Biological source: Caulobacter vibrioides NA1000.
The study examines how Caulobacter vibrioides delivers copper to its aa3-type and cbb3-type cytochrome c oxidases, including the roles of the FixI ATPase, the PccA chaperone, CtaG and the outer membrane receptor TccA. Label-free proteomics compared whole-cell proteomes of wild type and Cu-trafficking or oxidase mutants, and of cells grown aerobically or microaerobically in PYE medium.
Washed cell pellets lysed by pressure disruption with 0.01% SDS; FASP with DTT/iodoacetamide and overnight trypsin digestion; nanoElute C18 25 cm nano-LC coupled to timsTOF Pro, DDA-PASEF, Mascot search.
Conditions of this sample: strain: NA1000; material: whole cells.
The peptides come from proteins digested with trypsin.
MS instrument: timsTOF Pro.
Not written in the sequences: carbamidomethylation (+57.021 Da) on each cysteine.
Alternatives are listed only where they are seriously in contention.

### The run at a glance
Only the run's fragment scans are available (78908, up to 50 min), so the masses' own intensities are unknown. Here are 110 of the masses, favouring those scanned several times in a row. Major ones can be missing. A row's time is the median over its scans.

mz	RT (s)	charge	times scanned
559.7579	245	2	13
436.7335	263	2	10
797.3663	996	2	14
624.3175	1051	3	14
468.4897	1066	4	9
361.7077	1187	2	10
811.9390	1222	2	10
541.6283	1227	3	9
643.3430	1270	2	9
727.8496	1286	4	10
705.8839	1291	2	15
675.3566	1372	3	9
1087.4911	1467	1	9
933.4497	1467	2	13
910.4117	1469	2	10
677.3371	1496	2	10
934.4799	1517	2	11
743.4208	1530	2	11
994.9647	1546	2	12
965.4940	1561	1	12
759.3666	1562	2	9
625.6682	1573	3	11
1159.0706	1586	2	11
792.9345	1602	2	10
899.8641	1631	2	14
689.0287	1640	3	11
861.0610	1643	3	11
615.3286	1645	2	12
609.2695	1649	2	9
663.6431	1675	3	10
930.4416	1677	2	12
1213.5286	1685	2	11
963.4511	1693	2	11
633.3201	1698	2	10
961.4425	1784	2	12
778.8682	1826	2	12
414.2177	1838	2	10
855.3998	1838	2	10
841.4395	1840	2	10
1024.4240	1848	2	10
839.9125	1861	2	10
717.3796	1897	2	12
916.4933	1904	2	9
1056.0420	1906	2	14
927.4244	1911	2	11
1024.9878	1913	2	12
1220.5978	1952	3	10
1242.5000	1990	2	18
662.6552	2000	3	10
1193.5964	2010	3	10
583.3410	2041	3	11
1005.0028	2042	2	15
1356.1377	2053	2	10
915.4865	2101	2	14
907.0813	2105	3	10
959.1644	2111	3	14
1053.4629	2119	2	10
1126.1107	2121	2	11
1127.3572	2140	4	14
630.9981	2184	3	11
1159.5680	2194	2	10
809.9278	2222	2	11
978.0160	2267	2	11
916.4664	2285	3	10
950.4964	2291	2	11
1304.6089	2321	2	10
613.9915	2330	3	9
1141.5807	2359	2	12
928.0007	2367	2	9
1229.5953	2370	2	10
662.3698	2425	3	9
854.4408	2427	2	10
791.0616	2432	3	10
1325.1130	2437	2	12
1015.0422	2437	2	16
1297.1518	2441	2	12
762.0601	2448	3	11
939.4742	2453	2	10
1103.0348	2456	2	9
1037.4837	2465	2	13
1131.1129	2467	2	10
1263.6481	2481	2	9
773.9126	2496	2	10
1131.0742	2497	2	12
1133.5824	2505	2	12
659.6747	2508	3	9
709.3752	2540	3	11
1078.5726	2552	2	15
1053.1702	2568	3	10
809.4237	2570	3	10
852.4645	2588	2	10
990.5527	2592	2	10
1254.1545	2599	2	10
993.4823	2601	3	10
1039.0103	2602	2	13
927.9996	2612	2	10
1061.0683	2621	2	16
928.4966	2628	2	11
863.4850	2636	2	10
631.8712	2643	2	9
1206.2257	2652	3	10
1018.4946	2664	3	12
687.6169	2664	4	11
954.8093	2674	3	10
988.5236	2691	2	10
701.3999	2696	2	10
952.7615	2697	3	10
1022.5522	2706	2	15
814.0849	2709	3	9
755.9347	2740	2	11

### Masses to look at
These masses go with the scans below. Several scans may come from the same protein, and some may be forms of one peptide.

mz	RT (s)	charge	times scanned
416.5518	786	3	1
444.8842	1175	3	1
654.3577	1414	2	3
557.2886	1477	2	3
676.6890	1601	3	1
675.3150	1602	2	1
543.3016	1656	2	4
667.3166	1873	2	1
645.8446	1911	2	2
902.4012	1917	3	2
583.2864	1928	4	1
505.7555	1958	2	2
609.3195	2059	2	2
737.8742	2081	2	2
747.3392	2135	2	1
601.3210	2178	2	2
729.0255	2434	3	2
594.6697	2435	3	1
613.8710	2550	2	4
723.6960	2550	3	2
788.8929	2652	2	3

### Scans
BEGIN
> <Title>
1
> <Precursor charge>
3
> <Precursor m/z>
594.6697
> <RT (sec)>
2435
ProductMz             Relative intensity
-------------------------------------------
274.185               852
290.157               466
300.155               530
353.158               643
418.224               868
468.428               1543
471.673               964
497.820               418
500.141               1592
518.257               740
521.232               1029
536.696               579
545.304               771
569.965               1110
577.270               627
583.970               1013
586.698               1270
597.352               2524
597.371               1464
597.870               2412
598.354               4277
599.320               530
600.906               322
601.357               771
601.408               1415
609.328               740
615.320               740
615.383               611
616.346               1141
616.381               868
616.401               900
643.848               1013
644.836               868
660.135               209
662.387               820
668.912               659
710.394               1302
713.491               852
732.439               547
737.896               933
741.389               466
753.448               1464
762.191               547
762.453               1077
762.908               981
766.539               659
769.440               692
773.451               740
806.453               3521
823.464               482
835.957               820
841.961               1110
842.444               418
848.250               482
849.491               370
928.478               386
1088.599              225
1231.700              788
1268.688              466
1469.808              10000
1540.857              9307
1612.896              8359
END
Annotation: 274.185: y2+ +VR, 615.383: y5+ +LVE, 597.352: y10++, 1469.808: y12+ +FE, 1540.857: y13+ +A, 806.453: y14++ +A, 841.961: y15++ +A, 597.371: y5-H2O+, 598.354: y5-NH3+
Proposed peptide: VAAAFEPPLRDLVEVR
Reliability: 90%
From: Nucleotidyltransferase family protein (CCNA_03330, A0A0H3CBB4)

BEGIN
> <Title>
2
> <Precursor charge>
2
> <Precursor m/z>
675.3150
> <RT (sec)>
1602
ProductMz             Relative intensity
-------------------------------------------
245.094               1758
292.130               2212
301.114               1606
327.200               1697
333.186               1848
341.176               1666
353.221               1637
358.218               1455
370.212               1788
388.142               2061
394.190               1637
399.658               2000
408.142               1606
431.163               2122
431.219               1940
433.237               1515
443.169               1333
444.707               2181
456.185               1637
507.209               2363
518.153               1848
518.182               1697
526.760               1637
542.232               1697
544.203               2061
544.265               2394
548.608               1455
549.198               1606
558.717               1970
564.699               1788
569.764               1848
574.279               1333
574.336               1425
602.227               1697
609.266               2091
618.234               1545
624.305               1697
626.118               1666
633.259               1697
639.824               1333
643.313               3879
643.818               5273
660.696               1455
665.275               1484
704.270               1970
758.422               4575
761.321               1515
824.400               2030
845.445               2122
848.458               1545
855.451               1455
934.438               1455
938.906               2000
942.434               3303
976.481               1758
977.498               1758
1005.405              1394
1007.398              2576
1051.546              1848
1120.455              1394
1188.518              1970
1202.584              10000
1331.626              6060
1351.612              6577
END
Annotation: 758.422: y7+, 845.445: y8+ +S, 976.481: y9+ +M, 1202.584: y11+ +PE, 245.094: b2+ +M[Oxidation]P, 1005.405: b9+, 544.265: y10-H2O++, 643.313: parent-CH4SO++, 643.818: parent-CH4SO++ isotope
Proposed peptide: M[Oxidation]PEMSGQDLVAR
Reliability: 99%
From: Two-component response regulator FixJ (fixJ, A0A0H3C6K9)

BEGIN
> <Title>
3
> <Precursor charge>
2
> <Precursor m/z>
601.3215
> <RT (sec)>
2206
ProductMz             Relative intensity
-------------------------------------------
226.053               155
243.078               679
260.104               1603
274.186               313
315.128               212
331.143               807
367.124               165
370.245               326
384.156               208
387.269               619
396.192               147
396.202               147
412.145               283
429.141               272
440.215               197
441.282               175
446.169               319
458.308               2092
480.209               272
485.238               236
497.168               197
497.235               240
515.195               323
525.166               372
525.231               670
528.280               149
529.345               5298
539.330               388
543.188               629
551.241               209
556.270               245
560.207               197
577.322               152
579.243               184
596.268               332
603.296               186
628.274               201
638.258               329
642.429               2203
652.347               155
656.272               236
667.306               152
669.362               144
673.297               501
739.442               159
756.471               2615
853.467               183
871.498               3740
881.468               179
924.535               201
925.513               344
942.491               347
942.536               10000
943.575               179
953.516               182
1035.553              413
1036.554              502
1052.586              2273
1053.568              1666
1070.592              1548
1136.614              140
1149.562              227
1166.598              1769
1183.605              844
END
Annotation: 274.186: y2+ +VR, 387.269: y3+ +L, 458.308: y4+ +A, 529.345: y5+ +A, 642.429: y6+ +L, 756.471: y7+ +N, 871.498: y8+ +D, 942.536: y9+ +A, 1070.592: y10+ +Q, 260.104: b2+ +MQ, 331.143: b3+ +A, 446.169: b4+ +D, 560.207: b5+ +N, 673.297: b6+ +L, 370.245: y3-NH3+, 441.282: y4-NH3+, 739.442: y7-NH3+, 925.513: y9-NH3+, 1052.586: y10-H2O+, 1053.568: y10-NH3+, 243.078: b2-NH3+, 429.141: b4-NH3+, 543.188: b5-NH3+, 656.272: b6-NH3+, 315.128: internal-QAD
Proposed peptide: MQADNLAALVR
Reliability: 99%
From: Two-component response regulator FixJ (fixJ, A0A0H3C6K9)

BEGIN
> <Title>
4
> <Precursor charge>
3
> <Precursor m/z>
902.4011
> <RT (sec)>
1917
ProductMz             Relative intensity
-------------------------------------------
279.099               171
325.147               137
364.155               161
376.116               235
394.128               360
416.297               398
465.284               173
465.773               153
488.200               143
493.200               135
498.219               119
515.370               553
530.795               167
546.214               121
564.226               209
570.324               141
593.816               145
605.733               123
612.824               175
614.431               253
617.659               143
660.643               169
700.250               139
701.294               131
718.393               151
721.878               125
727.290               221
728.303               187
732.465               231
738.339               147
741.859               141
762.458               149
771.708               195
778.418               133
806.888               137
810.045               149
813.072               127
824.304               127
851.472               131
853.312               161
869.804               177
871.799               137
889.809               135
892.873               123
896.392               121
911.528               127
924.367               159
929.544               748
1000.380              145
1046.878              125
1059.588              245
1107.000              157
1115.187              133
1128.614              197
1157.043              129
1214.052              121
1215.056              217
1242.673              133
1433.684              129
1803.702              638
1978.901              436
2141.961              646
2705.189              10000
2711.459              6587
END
Annotation: 416.297: y3+ +IKR, 515.370: y4+ +V, 614.431: y5+ +V, 929.544: y8+ +AED, 1978.901: y17+, 2141.961: y18+ +Y, 1107.000: y19++ +A, 1214.052: y21++ +DV, 279.099: b2+ +DY, 394.128: b3+ +D, 493.200: b4+ +V, 564.226: b5+ +A, 727.290: b6+ +Y, 824.304: b14++, 911.528: y8-H2O+, 376.116: b3-H2O+, 546.214: b5-H2O+, 896.392: parent-H2O+++, 2705.189: parent+
Proposed peptide: DYDVAYHDDSDTSYEAEDVVIKR
Reliability: 90%
From: Nucleotidyltransferase family protein (CCNA_03330, A0A0H3CBB4)

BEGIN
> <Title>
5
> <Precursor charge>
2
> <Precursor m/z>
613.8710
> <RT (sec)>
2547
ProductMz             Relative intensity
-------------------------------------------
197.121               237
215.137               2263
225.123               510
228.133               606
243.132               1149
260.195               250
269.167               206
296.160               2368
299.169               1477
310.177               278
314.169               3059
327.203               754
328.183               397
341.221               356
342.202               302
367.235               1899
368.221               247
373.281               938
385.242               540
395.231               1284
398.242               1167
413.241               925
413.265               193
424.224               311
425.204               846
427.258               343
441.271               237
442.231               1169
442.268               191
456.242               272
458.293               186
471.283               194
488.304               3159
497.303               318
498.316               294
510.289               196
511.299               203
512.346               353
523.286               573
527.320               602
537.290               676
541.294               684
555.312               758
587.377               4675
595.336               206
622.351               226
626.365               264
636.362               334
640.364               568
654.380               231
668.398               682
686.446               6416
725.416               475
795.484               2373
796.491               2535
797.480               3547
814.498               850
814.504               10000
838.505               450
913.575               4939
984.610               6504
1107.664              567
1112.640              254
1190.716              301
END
Annotation: 260.195: y2+ +LK, 373.281: y3+ +I, 488.304: y4+ +D, 587.377: y5+ +V, 686.446: y6+ +V, 814.504: y7+ +Q, 913.575: y8+ +V, 984.610: y9+ +A, 243.132: b2+ +EI, 314.169: b3+ +A, 413.241: b4+ +V, 541.294: b5+ +Q, 640.364: b6+ +V, 471.283: y4-NH3+, 796.491: y7-H2O+, 797.480: y7-NH3+, 225.123: b2-H2O+, 296.160: b3-H2O+, 395.231: b4-H2O+, 523.286: b5-H2O+, 622.351: b6-H2O+, 215.137: a2+, 385.242: a4+, 228.133: internal-VQ, 299.169: internal-AVQ, 327.203: internal-VQV, 342.202: internal-DIL, 398.242: internal-AVQV, 427.258: internal-VVDI, 441.271: internal-VDIL, 442.231: internal-QVVD
Proposed peptide: EIAVQVVDILK
Reliability: 99%
From: Arginine--tRNA ligase (argS, B8H4W0)

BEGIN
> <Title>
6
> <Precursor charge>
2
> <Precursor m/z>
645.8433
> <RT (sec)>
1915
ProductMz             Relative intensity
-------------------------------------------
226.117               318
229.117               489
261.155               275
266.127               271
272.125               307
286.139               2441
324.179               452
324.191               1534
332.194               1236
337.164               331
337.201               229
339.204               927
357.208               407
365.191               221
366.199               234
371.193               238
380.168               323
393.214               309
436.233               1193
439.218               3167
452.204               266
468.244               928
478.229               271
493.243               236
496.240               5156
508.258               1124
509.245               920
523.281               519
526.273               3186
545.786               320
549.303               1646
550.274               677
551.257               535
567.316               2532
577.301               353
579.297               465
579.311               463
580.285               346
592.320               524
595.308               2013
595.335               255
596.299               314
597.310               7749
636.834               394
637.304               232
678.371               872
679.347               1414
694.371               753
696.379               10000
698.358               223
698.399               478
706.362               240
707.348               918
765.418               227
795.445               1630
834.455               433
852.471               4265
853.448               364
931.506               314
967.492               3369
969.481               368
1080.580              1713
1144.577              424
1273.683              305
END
Annotation: 261.155: y2+ +NK, 332.194: y3+ +A, 526.273: y5+ +GH, 597.310: y6+ +A, 696.379: y7+ +V, 795.445: y8+ +V, 852.471: y9+ +G, 967.492: y10+ +D, 1080.580: y11+ +L, 324.191: b3+ +[Gln->pyro-Glu]-QVL, 439.218: b4+ +D, 496.240: b5+ +G, 595.308: b6+ +V, 694.371: b7+ +V, 765.418: b8+ +A, 1144.577: b12+, 509.245: y5-NH3+, 580.285: y6-NH3+, 679.347: y7-NH3+, 478.229: b5-H2O+, 577.301: b6-H2O+, 468.244: a5+, 567.316: a6+, 636.834: parent-H2O++, 229.117: internal-LD, 272.125: internal-DGV, 286.139: internal-LDG, 337.164: internal-AGHA, 365.191: internal-VAGH, 371.193: internal-DGVV, 380.168: internal-GHAN
Proposed peptide: [Gln->pyro-Glu]-QVLDGVVAGHANK
Reliability: 99%
From: Two-component response regulator FixJ (fixJ, A0A0H3C6K9)

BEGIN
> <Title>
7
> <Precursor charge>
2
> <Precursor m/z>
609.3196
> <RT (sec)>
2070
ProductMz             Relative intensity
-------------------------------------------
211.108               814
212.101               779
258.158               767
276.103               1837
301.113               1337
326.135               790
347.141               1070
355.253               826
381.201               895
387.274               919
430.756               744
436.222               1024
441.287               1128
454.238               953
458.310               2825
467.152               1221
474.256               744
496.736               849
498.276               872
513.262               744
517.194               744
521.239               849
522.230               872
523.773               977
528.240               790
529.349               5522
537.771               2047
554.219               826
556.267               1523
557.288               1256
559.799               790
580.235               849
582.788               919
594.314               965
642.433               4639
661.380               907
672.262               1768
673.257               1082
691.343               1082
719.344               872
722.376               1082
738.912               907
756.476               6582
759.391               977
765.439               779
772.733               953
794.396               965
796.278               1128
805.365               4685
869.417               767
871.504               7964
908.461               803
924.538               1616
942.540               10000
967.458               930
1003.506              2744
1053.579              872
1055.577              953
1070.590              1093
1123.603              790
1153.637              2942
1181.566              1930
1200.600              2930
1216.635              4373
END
Against scan 3, this peptide measures about 16.00 Da heavier. Shared peaks include that scan's y3+, y4+, y5+, y6+, y7+, y8+, y9+ and y10+. Moved by the same mass: scan 3's b2+ to 276.103, b3+ to 347.141.
Annotation: 387.274: y3+ +LVR, 458.310: y4+ +A, 529.349: y5+ +A, 642.433: y6+ +L, 756.476: y7+ +N, 871.504: y8+ +D, 942.540: y9+ +A, 1070.590: y10+ +Q, 276.103: b2+ +M[Oxidation]Q, 347.141: b3+ +A, 441.287: y4-NH3+, 924.538: y9-H2O+, 1053.579: y10-NH3+, 672.262: b6-NH3+
Proposed peptide: M[Oxidation]QADNLAALVR
Reliability: 99%
From: Two-component response regulator FixJ (fixJ, A0A0H3C6K9)

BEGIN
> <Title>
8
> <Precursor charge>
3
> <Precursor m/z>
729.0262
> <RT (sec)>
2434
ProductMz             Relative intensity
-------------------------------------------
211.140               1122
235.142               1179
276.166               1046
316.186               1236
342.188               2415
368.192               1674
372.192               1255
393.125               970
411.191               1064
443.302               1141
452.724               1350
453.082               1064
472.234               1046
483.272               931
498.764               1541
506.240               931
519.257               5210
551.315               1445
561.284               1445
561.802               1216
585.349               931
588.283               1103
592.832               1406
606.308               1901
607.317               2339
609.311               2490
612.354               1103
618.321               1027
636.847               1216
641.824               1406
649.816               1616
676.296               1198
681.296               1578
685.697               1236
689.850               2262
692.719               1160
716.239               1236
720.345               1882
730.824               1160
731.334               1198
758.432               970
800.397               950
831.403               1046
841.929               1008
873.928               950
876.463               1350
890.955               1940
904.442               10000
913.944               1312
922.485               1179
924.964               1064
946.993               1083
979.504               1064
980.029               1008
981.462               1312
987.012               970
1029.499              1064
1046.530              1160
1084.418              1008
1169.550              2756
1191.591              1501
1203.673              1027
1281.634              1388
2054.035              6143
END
Annotation: 506.240: y4+, 904.442: y8+, 452.724: y8++, 2054.035: y19+, 342.188: b3+ +MPI, 588.283: b5+ +VM[Oxidation], 498.764: b9++, 1281.634: b12+ +GDI, 689.850: b13++ +P, 913.944: y17-NH3++, 831.403: b16-H2O++
Proposed peptide: MPIVM[Oxidation]ITGHGDIPMAVEAMR
Reliability: 85%
Alternative assignments: anything else [15%]
From: Two-component response regulator FixJ (fixJ, A0A0H3C6K9)

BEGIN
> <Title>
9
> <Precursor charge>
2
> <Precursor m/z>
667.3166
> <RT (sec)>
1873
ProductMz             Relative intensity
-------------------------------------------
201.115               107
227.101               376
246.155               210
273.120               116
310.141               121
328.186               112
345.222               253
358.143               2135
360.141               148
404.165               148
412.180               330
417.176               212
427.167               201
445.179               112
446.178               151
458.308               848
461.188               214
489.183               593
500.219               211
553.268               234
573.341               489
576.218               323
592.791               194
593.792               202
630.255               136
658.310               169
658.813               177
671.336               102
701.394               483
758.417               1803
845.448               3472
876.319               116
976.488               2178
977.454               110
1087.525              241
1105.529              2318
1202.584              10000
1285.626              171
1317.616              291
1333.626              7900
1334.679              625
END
Against scan 2, this peptide measures about 16.00 Da lighter. Recurring here: that scan's y7+, y8+, y9+ and y11+.
Annotation: 246.155: y2+ +AR, 345.222: y3+ +V, 458.308: y4+ +L, 573.341: y5+ +D, 701.394: y6+ +Q, 758.417: y7+ +G, 845.448: y8+ +S, 976.488: y9+ +M, 1105.529: y10+ +E, 553.268: y10++, 1202.584: y11+ +P, 358.143: b3+ +MPE, 489.183: b4+ +M, 576.218: b5+ +S, 876.319: b8+ +GQD, 1087.525: y10-H2O+, 592.791: y11-H2O++, 461.188: a4+, 658.310: parent-H2O++, 1333.626: parent+, 227.101: internal-PE, 273.120: internal-SGQ, 328.186: internal-DLV, 445.179: internal-PEMS, 630.255: internal-PEMSGQ, 658.813: parent-H2O++ isotope
Proposed peptide: MPEMSGQDLVAR
Reliability: 99%
From: Two-component response regulator FixJ (fixJ, A0A0H3C6K9)

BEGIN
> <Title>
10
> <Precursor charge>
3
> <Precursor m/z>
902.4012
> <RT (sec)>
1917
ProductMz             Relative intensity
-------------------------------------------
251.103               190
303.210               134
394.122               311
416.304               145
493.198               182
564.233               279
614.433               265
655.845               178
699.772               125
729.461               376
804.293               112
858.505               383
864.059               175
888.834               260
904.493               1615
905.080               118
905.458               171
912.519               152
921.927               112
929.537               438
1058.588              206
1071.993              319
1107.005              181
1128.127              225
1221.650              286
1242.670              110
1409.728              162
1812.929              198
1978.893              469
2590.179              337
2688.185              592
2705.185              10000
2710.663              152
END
Same precursor as scan 4 and at about the same time. Recurring here: scan 4's b3+, b4+, b5+, y3+, y5+, y8+, y17+ and y19++.
Annotation: 303.210: y2+ +KR, 416.304: y3+ +I, 614.433: y5+ +VV, 729.461: y6+ +D, 858.505: y7+ +E, 929.537: y8+ +A, 1058.588: y9+ +E, 1221.650: y10+ +Y, 1409.728: y12+ +TS, 1978.893: y17+, 1107.005: y19++ +AY, 2590.179: y22+ +YDV, 864.059: y22+++, 394.122: b3+ +DYD, 493.198: b4+ +V, 564.233: b5+ +A, 888.834: b15++, 912.519: y8-NH3+, 251.103: a2+, 2705.185: parent+
Proposed peptide: DYDVAYHDDSDTSYEAEDVVIKR
Reliability: 99%
From: Nucleotidyltransferase family protein (CCNA_03330, A0A0H3CBB4)

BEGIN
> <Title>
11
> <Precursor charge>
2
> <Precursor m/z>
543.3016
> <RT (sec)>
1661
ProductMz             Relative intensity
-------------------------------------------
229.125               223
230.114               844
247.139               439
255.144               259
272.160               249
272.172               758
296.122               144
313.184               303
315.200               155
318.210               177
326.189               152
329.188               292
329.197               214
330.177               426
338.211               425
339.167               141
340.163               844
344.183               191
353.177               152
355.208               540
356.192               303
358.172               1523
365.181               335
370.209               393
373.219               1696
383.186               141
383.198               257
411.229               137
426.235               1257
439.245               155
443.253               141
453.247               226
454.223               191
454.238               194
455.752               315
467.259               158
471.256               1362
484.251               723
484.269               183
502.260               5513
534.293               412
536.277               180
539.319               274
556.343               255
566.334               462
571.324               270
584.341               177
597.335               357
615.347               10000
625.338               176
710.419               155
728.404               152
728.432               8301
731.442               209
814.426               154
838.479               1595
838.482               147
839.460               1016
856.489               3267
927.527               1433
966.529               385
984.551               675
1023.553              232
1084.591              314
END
Annotation: 272.172: y2+ +PR, 373.219: y3+ +T, 502.260: y4+ +E, 615.347: y5+ +L, 728.432: y6+ +L, 856.489: y7+ +Q, 927.527: y8+ +A, 984.551: y9+ +G, 230.114: b3+ +TGA, 358.172: b4+ +Q, 471.256: b5+ +L, 584.341: b6+ +L, 814.426: b8+ +ET, 255.144: y2-NH3+, 355.208: y3-H2O+, 356.192: y3-NH3+, 484.251: y4-H2O+, 597.335: y5-H2O+, 710.419: y6-H2O+, 838.479: y7-H2O+, 839.460: y7-NH3+, 455.752: y8-NH3++, 966.529: y9-H2O+, 484.269: y9-NH3++, 340.163: b4-H2O+, 453.247: b5-H2O+, 566.334: b6-H2O+, 330.177: a4+, 556.343: a6+, 534.293: parent-H2O++, 313.184: internal-AQL, 344.183: internal-LET, 370.209: internal-GAQL
Proposed peptide: TGAQLLETPR
Reliability: 99%
From: Arginine--tRNA ligase (argS, B8H4W0)

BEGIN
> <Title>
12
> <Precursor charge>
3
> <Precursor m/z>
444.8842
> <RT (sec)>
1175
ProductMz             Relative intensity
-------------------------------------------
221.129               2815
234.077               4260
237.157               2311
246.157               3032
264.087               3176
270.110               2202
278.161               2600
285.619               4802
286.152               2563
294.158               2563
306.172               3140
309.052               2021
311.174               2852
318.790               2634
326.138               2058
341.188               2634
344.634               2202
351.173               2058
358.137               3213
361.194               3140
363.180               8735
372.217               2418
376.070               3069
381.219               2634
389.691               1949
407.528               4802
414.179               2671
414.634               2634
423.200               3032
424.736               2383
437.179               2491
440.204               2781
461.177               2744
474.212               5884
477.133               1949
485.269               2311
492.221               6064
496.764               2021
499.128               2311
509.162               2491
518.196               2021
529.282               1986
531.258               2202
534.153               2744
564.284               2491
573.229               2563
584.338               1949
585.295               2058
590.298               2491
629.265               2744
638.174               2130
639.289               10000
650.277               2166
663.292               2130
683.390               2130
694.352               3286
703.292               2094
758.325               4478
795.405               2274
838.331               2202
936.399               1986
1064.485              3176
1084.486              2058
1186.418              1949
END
Annotation: 363.180: y3+ +GMR, 492.221: y4+ +E, 639.289: y5+ +F, 694.352: b6+, 474.212: y4-H2O+, 936.399: y8-H2O+, 1064.485: y9-H2O+
Proposed peptide: LHKAEDFEGMR
Reliability: 90%
From: Methionine aminopeptidase (map, A0A0H3C9X3)

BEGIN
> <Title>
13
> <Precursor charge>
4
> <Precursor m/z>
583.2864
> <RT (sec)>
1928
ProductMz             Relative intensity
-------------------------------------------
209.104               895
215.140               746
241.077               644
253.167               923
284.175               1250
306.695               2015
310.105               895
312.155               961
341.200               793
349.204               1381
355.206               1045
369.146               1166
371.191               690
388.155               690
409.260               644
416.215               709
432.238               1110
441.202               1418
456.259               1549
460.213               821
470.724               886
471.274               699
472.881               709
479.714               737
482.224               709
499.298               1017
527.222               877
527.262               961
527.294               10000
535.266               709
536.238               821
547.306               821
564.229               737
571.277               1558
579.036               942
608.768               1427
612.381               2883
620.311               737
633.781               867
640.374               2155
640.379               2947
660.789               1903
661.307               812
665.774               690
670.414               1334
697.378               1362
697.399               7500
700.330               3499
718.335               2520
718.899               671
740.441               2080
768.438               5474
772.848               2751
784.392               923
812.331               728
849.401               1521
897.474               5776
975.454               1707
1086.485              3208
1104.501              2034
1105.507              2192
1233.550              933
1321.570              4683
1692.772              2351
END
Annotation: 284.175: y2+ +HK, 355.206: y3+ +A, 456.259: y4+ +T, 571.277: y5+ +D, 700.330: y6+ +E, 975.454: y8+ +QF, 1104.501: y9+ +E, 1233.550: y10+ +E, 660.789: y11++ +S, 527.294: b5+, 640.379: b6+ +L, 697.399: b7+ +G, 349.204: b7++, 768.438: b8+ +A, 897.474: b9+ +E, 479.714: y8-NH3++, 1086.485: y9-H2O+, 608.768: y10-NH3++, 772.848: y13-H2O++, 253.167: b2-NH3+, 499.298: a5+, 612.381: a6+, 740.441: a8+, 579.036: parent-NH3++++, 209.104: internal-AH, 371.191: internal-EAGL, 1105.507: y9+ isotope
Proposed peptide: LREAGLGAELSEEQFEDTAHK
Reliability: 99%
From: Arginine--tRNA ligase (argS, B8H4W0)

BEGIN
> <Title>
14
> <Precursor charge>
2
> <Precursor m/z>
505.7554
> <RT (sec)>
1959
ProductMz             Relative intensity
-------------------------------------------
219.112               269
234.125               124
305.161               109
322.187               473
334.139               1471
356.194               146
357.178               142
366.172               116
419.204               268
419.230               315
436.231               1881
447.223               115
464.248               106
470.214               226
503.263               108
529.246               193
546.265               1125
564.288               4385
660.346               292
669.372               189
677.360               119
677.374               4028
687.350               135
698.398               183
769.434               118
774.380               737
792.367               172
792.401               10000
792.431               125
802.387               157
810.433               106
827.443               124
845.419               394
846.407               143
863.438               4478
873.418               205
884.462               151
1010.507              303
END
Annotation: 322.187: y2+ +FR, 436.231: y3+ +N, 564.288: y4+ +Q, 677.374: y5+ +L, 792.401: y6+ +D, 863.438: y7+ +A, 219.112: b2+ +FA, 334.139: b3+ +D, 447.223: b4+ +L, 305.161: y2-NH3+, 419.204: y3-NH3+, 660.346: y5-NH3+, 845.419: y7-H2O+, 846.407: y7-NH3+, 419.230: a4+, 1010.507: parent+, 356.194: internal-LQN, 357.178: internal-DLQ, 503.263: internal-LQNF
Proposed peptide: FADLQNFR
Reliability: 99%
From: Arginine--tRNA ligase (argS, B8H4W0)

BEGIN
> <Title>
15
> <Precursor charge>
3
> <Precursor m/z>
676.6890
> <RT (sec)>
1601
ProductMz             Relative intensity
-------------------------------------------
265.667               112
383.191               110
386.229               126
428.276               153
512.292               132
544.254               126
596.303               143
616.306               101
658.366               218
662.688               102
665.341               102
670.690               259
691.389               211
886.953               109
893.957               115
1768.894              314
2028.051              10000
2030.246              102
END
Annotation: 428.276: y3+ +PRR, 658.366: y5+ +ET, 386.229: y6++ +L, 512.292: y4-NH3+, 1768.894: y16-NH3+, 383.191: b4-H2O+, 670.690: parent-H2O+++, 2028.051: parent+
Proposed peptide: EIASDDRTGAQLLETPRR
Reliability: 60%
Alternative assignments: anything else [40%]
From: Arginine--tRNA ligase (argS, B8H4W0), if the peptide is right

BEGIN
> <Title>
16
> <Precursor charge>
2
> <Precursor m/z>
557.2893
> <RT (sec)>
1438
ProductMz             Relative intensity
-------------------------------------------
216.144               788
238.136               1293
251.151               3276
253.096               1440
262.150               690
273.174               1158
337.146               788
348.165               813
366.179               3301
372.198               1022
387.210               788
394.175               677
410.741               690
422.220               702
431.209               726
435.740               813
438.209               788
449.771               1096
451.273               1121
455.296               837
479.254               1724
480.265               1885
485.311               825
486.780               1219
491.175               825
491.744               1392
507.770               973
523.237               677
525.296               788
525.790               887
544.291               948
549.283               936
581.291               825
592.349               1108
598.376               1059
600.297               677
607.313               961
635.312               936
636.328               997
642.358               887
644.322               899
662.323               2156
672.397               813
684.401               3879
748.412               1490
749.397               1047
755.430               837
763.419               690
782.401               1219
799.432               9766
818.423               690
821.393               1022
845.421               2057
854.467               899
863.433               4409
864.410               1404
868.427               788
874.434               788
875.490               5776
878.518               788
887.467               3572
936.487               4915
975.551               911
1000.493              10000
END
Annotation: 748.412: y6+, 863.433: y7+ +D, 1000.493: y8+ +H, 251.151: b2+ +LH, 366.179: b3+ +D, 592.349: b5+ +LI, 868.427: b7+ +EM[Oxidation], 799.432: y7-CH4SO+, 845.421: y7-H2O+, 491.744: y8-H2O++, 348.165: b3-H2O+, 525.296: parent-CH4SO++
Proposed peptide: LHDLIEM[Oxidation]AR
Reliability: 99%
From: Arginine--tRNA ligase (argS, B8H4W0)

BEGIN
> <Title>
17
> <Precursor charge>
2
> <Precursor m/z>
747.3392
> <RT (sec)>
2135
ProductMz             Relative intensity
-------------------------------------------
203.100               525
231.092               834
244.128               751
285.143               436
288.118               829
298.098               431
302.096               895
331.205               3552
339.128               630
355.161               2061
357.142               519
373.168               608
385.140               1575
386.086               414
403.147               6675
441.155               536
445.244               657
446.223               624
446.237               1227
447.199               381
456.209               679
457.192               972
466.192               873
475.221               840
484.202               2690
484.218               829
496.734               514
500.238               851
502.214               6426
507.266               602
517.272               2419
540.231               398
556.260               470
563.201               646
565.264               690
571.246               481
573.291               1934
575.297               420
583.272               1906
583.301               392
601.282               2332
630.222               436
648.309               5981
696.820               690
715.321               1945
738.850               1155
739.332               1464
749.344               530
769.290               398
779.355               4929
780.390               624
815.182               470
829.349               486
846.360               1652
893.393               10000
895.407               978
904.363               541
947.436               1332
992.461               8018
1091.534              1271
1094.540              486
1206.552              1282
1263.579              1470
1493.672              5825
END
Annotation: 331.205: y3+ +GVR, 446.237: y4+ +D, 517.272: y5+ +A, 648.309: y6+ +M, 779.355: y7+ +M, 893.393: y8+ +N, 447.199: y8++, 992.461: y9+ +V, 496.734: y9++, 1091.534: y10+ +V, 1206.552: y11+ +D, 1263.579: y12+ +G, 696.820: y13++ +E, 288.118: b3+ +TEG, 403.147: b4+ +D, 502.214: b5+ +V, 601.282: b6+ +V, 715.321: b7+ +N, 846.360: b8+ +M, 500.238: y5-NH3+, 385.140: b4-H2O+, 484.202: b5-H2O+, 583.272: b6-H2O+, 829.349: b8-NH3+, 203.100: a2+, 1493.672: parent+, 302.096: internal-EGD
Proposed peptide: TEGDVVNMMADGVR
Reliability: 99%
From: Aminobenzoyl-glutamate transport protein (CCNA_00782, A0A0H3C6A0)

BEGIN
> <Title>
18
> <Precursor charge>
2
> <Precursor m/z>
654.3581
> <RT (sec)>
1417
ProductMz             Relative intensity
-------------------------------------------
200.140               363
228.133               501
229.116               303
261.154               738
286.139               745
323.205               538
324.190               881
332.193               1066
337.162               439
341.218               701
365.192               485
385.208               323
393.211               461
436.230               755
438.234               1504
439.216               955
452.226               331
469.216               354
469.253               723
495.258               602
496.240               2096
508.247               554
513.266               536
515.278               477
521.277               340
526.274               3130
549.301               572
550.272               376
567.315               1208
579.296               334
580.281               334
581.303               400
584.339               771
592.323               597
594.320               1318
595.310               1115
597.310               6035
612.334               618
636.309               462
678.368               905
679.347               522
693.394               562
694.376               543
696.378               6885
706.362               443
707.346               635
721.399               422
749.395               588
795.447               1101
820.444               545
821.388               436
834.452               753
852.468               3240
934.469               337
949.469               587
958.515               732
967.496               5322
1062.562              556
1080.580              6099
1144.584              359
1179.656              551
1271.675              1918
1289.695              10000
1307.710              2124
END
Compared with scan 6, the neutral mass is about 17.03 Da heavier. The peaks in common include scan 6's y3+, y5+, y6+, y7+, y8+, y9+, y10+ and y11+. Moved by the same mass: that scan's b3+ to 341.218, b5+ to 513.266, b6+ to 612.334.
Annotation: 261.154: y2+ +NK, 332.193: y3+ +A, 469.253: y4+ +H, 526.274: y5+ +G, 597.310: y6+ +A, 696.378: y7+ +V, 795.447: y8+ +V, 852.468: y9+ +G, 967.496: y10+ +D, 1080.580: y11+ +L, 1179.656: y12+ +V, 228.133: b2+ +QV, 341.218: b3+ +L, 513.266: b5+ +DG, 612.334: b6+ +V, 581.303: b12++, 452.226: y4-NH3+, 580.281: y6-NH3+, 679.347: y7-NH3+, 1062.562: y11-H2O+, 323.205: b3-H2O+, 324.190: b3-NH3+, 438.234: b4-H2O+, 439.216: b4-NH3+, 495.258: b5-H2O+, 496.240: b5-NH3+, 594.320: b6-H2O+, 595.310: b6-NH3+, 693.394: b7-H2O+, 694.376: b7-NH3+, 958.515: b10-H2O+, 515.278: b11-H2O++, 1144.584: b12-NH3+, 200.140: a2+, 584.339: a6+, 1307.710: parent+, 286.139: internal-LDG, 337.162: internal-AGHA, 365.192: internal-VAGH, 385.208: internal-VLDG
Proposed peptide: QVLDGVVAGHANK
Reliability: 99%
From: Two-component response regulator FixJ (fixJ, A0A0H3C6K9)

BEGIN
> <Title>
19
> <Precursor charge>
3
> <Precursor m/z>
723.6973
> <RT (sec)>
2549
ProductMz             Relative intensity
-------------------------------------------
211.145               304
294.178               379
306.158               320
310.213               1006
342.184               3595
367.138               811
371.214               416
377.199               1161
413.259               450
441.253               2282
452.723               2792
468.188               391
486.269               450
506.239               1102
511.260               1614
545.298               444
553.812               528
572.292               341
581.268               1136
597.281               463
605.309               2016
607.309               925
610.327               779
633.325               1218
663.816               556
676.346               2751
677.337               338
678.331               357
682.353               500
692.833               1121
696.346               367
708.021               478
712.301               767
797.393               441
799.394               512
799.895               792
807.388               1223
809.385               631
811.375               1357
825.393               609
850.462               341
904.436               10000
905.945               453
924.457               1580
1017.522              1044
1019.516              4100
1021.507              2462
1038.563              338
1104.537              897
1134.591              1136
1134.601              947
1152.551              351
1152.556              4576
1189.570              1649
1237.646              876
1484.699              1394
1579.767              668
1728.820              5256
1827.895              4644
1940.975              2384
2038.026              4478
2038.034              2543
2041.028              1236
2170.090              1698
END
Compared with scan 8, the neutral mass is about 15.99 Da lighter. Recurring here: that scan's b3+, y4+, y8+ and y8++. Shifted by that mass: that scan's b5+ to 572.292, y19+ to 2038.026.
Annotation: 306.158: y2+ +MR, 377.199: y3+ +A, 506.239: y4+ +E, 605.309: y5+ +V, 676.346: y6+ +A, 807.388: y7+ +M, 904.436: y8+ +P, 452.723: y8++, 1017.522: y9+ +I, 1189.570: y11+ +GD, 663.816: y12++ +H, 1484.699: y14+ +TG, 799.394: y15++ +I, 1728.820: y16+ +M, 1827.895: y17+ +V, 1940.975: y18+ +I, 2038.026: y19+ +P, 1019.516: y19++, 342.184: b3+ +MPI, 441.253: b4+ +V, 572.292: b5+ +M, 1152.556: b11+, 633.325: b12++ +I, 1579.767: y15-H2O+, 905.945: y17-NH3++, 413.259: a4+, 211.145: internal-PI, 310.213: internal-PIV, 367.138: internal-GHGD, 799.895: y15++ isotope
Proposed peptide: MPIVMITGHGDIPMAVEAMR
Reliability: 99%
From: Two-component response regulator FixJ (fixJ, A0A0H3C6K9)

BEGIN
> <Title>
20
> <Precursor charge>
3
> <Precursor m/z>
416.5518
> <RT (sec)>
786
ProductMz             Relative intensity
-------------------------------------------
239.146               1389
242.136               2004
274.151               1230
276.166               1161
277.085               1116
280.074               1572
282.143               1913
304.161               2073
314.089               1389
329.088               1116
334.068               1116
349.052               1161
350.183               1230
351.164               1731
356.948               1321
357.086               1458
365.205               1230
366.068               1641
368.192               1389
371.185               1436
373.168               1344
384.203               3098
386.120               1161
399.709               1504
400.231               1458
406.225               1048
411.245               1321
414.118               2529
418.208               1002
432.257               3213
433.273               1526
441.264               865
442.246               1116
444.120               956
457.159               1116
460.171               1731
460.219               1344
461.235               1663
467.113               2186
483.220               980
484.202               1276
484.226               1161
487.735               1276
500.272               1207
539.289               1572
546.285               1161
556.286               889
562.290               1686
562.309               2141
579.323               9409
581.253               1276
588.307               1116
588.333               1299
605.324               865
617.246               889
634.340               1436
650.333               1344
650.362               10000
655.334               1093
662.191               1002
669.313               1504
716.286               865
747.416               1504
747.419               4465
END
Annotation: 304.161: y2+ +ER, 432.257: y3+ +K, 579.323: y4+ +F, 650.362: y5+ +A, 747.416: y6+ +P, 669.313: b6+, 562.290: y4-NH3+, 365.205: y6-H2O++, 487.735: y8-NH3++, 239.146: b2-H2O+, 368.192: b3-H2O+, 483.220: b4-H2O+, 484.202: b4-NH3+, 581.253: b5-NH3+
Proposed peptide: QKEDPAFKER
Reliability: 99%
From: Arginine--tRNA ligase (argS, B8H4W0)

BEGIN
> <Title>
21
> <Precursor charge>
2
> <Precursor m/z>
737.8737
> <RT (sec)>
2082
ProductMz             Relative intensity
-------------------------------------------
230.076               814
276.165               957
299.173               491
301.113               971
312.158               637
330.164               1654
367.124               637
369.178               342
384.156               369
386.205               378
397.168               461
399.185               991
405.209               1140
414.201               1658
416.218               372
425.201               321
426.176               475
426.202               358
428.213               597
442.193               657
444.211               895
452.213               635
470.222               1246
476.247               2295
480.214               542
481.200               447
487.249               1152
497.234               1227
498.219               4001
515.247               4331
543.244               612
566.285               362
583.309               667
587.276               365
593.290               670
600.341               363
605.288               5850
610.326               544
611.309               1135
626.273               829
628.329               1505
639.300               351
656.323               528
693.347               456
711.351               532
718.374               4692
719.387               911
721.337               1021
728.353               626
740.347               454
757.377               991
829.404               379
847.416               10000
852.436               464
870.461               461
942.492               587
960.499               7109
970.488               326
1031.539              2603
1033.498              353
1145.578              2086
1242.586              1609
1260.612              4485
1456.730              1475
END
Annotation: 276.165: y2+ +TR, 405.209: y3+ +E, 476.247: y4+ +A, 605.288: y5+ +E, 718.374: y6+ +I, 847.416: y7+ +E, 960.499: y8+ +L, 1031.539: y9+ +A, 1145.578: y10+ +N, 1260.612: y11+ +D, 330.164: b3+ +TLD, 444.211: b4+ +N, 515.247: b5+ +A, 628.329: b6+ +L, 757.377: b7+ +E, 870.461: b8+ +I, 587.276: y5-H2O+, 829.404: y7-H2O+, 942.492: y8-H2O+, 1242.586: y11-H2O+, 312.158: b3-H2O+, 426.202: b4-H2O+, 497.234: b5-H2O+, 498.219: b5-NH3+, 610.326: b6-H2O+, 611.309: b6-NH3+, 740.347: b7-NH3+, 852.436: b8-H2O+, 487.249: a5+, 230.076: internal-DN, 299.173: internal-NAL, 301.113: internal-DNA, 414.201: internal-LDNA, 428.213: internal-NALE
Proposed peptide: TLDNALEIEAETR
Reliability: 99%
From: Methionine aminopeptidase (map, A0A0H3C9X3)

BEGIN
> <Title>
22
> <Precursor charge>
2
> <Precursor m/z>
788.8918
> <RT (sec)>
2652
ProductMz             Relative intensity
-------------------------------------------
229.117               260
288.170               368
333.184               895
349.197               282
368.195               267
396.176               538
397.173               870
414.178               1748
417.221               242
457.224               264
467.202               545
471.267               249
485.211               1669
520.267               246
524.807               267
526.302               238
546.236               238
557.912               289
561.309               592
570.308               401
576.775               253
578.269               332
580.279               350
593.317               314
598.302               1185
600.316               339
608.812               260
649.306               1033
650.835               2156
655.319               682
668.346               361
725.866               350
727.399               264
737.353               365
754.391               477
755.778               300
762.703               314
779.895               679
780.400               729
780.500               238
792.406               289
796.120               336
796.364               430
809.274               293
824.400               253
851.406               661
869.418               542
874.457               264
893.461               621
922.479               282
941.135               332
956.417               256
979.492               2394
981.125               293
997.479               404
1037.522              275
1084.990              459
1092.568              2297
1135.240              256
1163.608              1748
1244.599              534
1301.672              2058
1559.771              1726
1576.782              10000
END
Annotation: 561.309: y4+, 922.479: y7+ +VDF, 979.492: y8+ +G, 1092.568: y9+ +L, 1163.608: y10+ +A, 650.835: y11++ +H, 414.178: b3+ +EFH, 485.211: b4+ +A, 598.302: b5+ +L, 655.319: b6+ +G, 754.391: b7+ +V, 869.418: b8+ +D, 1244.599: b11+ +FDL, 467.202: b4-H2O+, 580.279: b5-H2O+, 851.406: b8-H2O+, 457.224: a4+, 570.308: a5+, 779.895: parent-H2O++, 1576.782: parent+, 780.400: parent-H2O++ isotope
Proposed peptide: EFHALGVDFDLWK
Reliability: 99%
From: Arginine--tRNA ligase (argS, B8H4W0)

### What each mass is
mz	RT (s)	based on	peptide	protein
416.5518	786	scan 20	QKEDPAFKER	argS
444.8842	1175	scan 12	LHKAEDFEGMR	map
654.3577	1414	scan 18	QVLDGVVAGHANK	fixJ
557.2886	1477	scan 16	LHDLIEM[Oxidation]AR	argS
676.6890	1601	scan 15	EIASDDRTGAQLLETPRR (uncertain)	argS, if the peptide is right
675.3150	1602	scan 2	M[Oxidation]PEMSGQDLVAR	fixJ
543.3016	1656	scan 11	TGAQLLETPR	argS
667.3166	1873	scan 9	MPEMSGQDLVAR	fixJ
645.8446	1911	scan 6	[Gln->pyro-Glu]-QVLDGVVAGHANK	fixJ
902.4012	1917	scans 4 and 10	DYDVAYHDDSDTSYEAEDVVIKR	Nucleotidyltransferase family protein (A0A0H3CBB4)
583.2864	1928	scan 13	LREAGLGAELSEEQFEDTAHK	argS
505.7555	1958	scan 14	FADLQNFR	argS
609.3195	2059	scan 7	M[Oxidation]QADNLAALVR	fixJ
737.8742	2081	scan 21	TLDNALEIEAETR	map
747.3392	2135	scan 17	TEGDVVNMMADGVR	Aminobenzoyl-glutamate transport protein (A0A0H3C6A0)
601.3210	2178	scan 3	MQADNLAALVR	fixJ
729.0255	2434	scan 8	MPIVM[Oxidation]ITGHGDIPMAVEAMR	fixJ
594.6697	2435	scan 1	VAAAFEPPLRDLVEVR	Nucleotidyltransferase family protein (A0A0H3CBB4)
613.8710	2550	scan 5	EIAVQVVDILK	argS
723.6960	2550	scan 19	MPIVMITGHGDIPMAVEAMR	fixJ
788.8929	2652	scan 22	EFHALGVDFDLWK	argS

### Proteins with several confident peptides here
- Scans 1, 4 and 10: 2 peptides of Nucleotidyltransferase family protein (CCNA_03330, A0A0H3CBB4). These scans cover residues 60-98 of its 194 residues.
- Scans 2, 3, 6, 7, 8, 9, 18 and 19: 4 peptides of Two-component response regulator FixJ (fixJ, A0A0H3C6K9). These scans cover residues 58-69, 77-96, 148-160 and 184-194 of its 202 residues.
- Scans 5, 11, 13, 14, 16, 20 and 22: 7 peptides of Arginine--tRNA ligase (argS, B8H4W0). These scans cover residues 57-67, 105-114, 227-236, 269-281, 413-421, 428-448 and 456-463 of its 600 residues. Scan 15 may belong here too.
- Scans 12 and 21: 2 peptides of Methionine aminopeptidase (map, A0A0H3C9X3). These scans cover residues 2-14 and 20-30 of its 276 residues.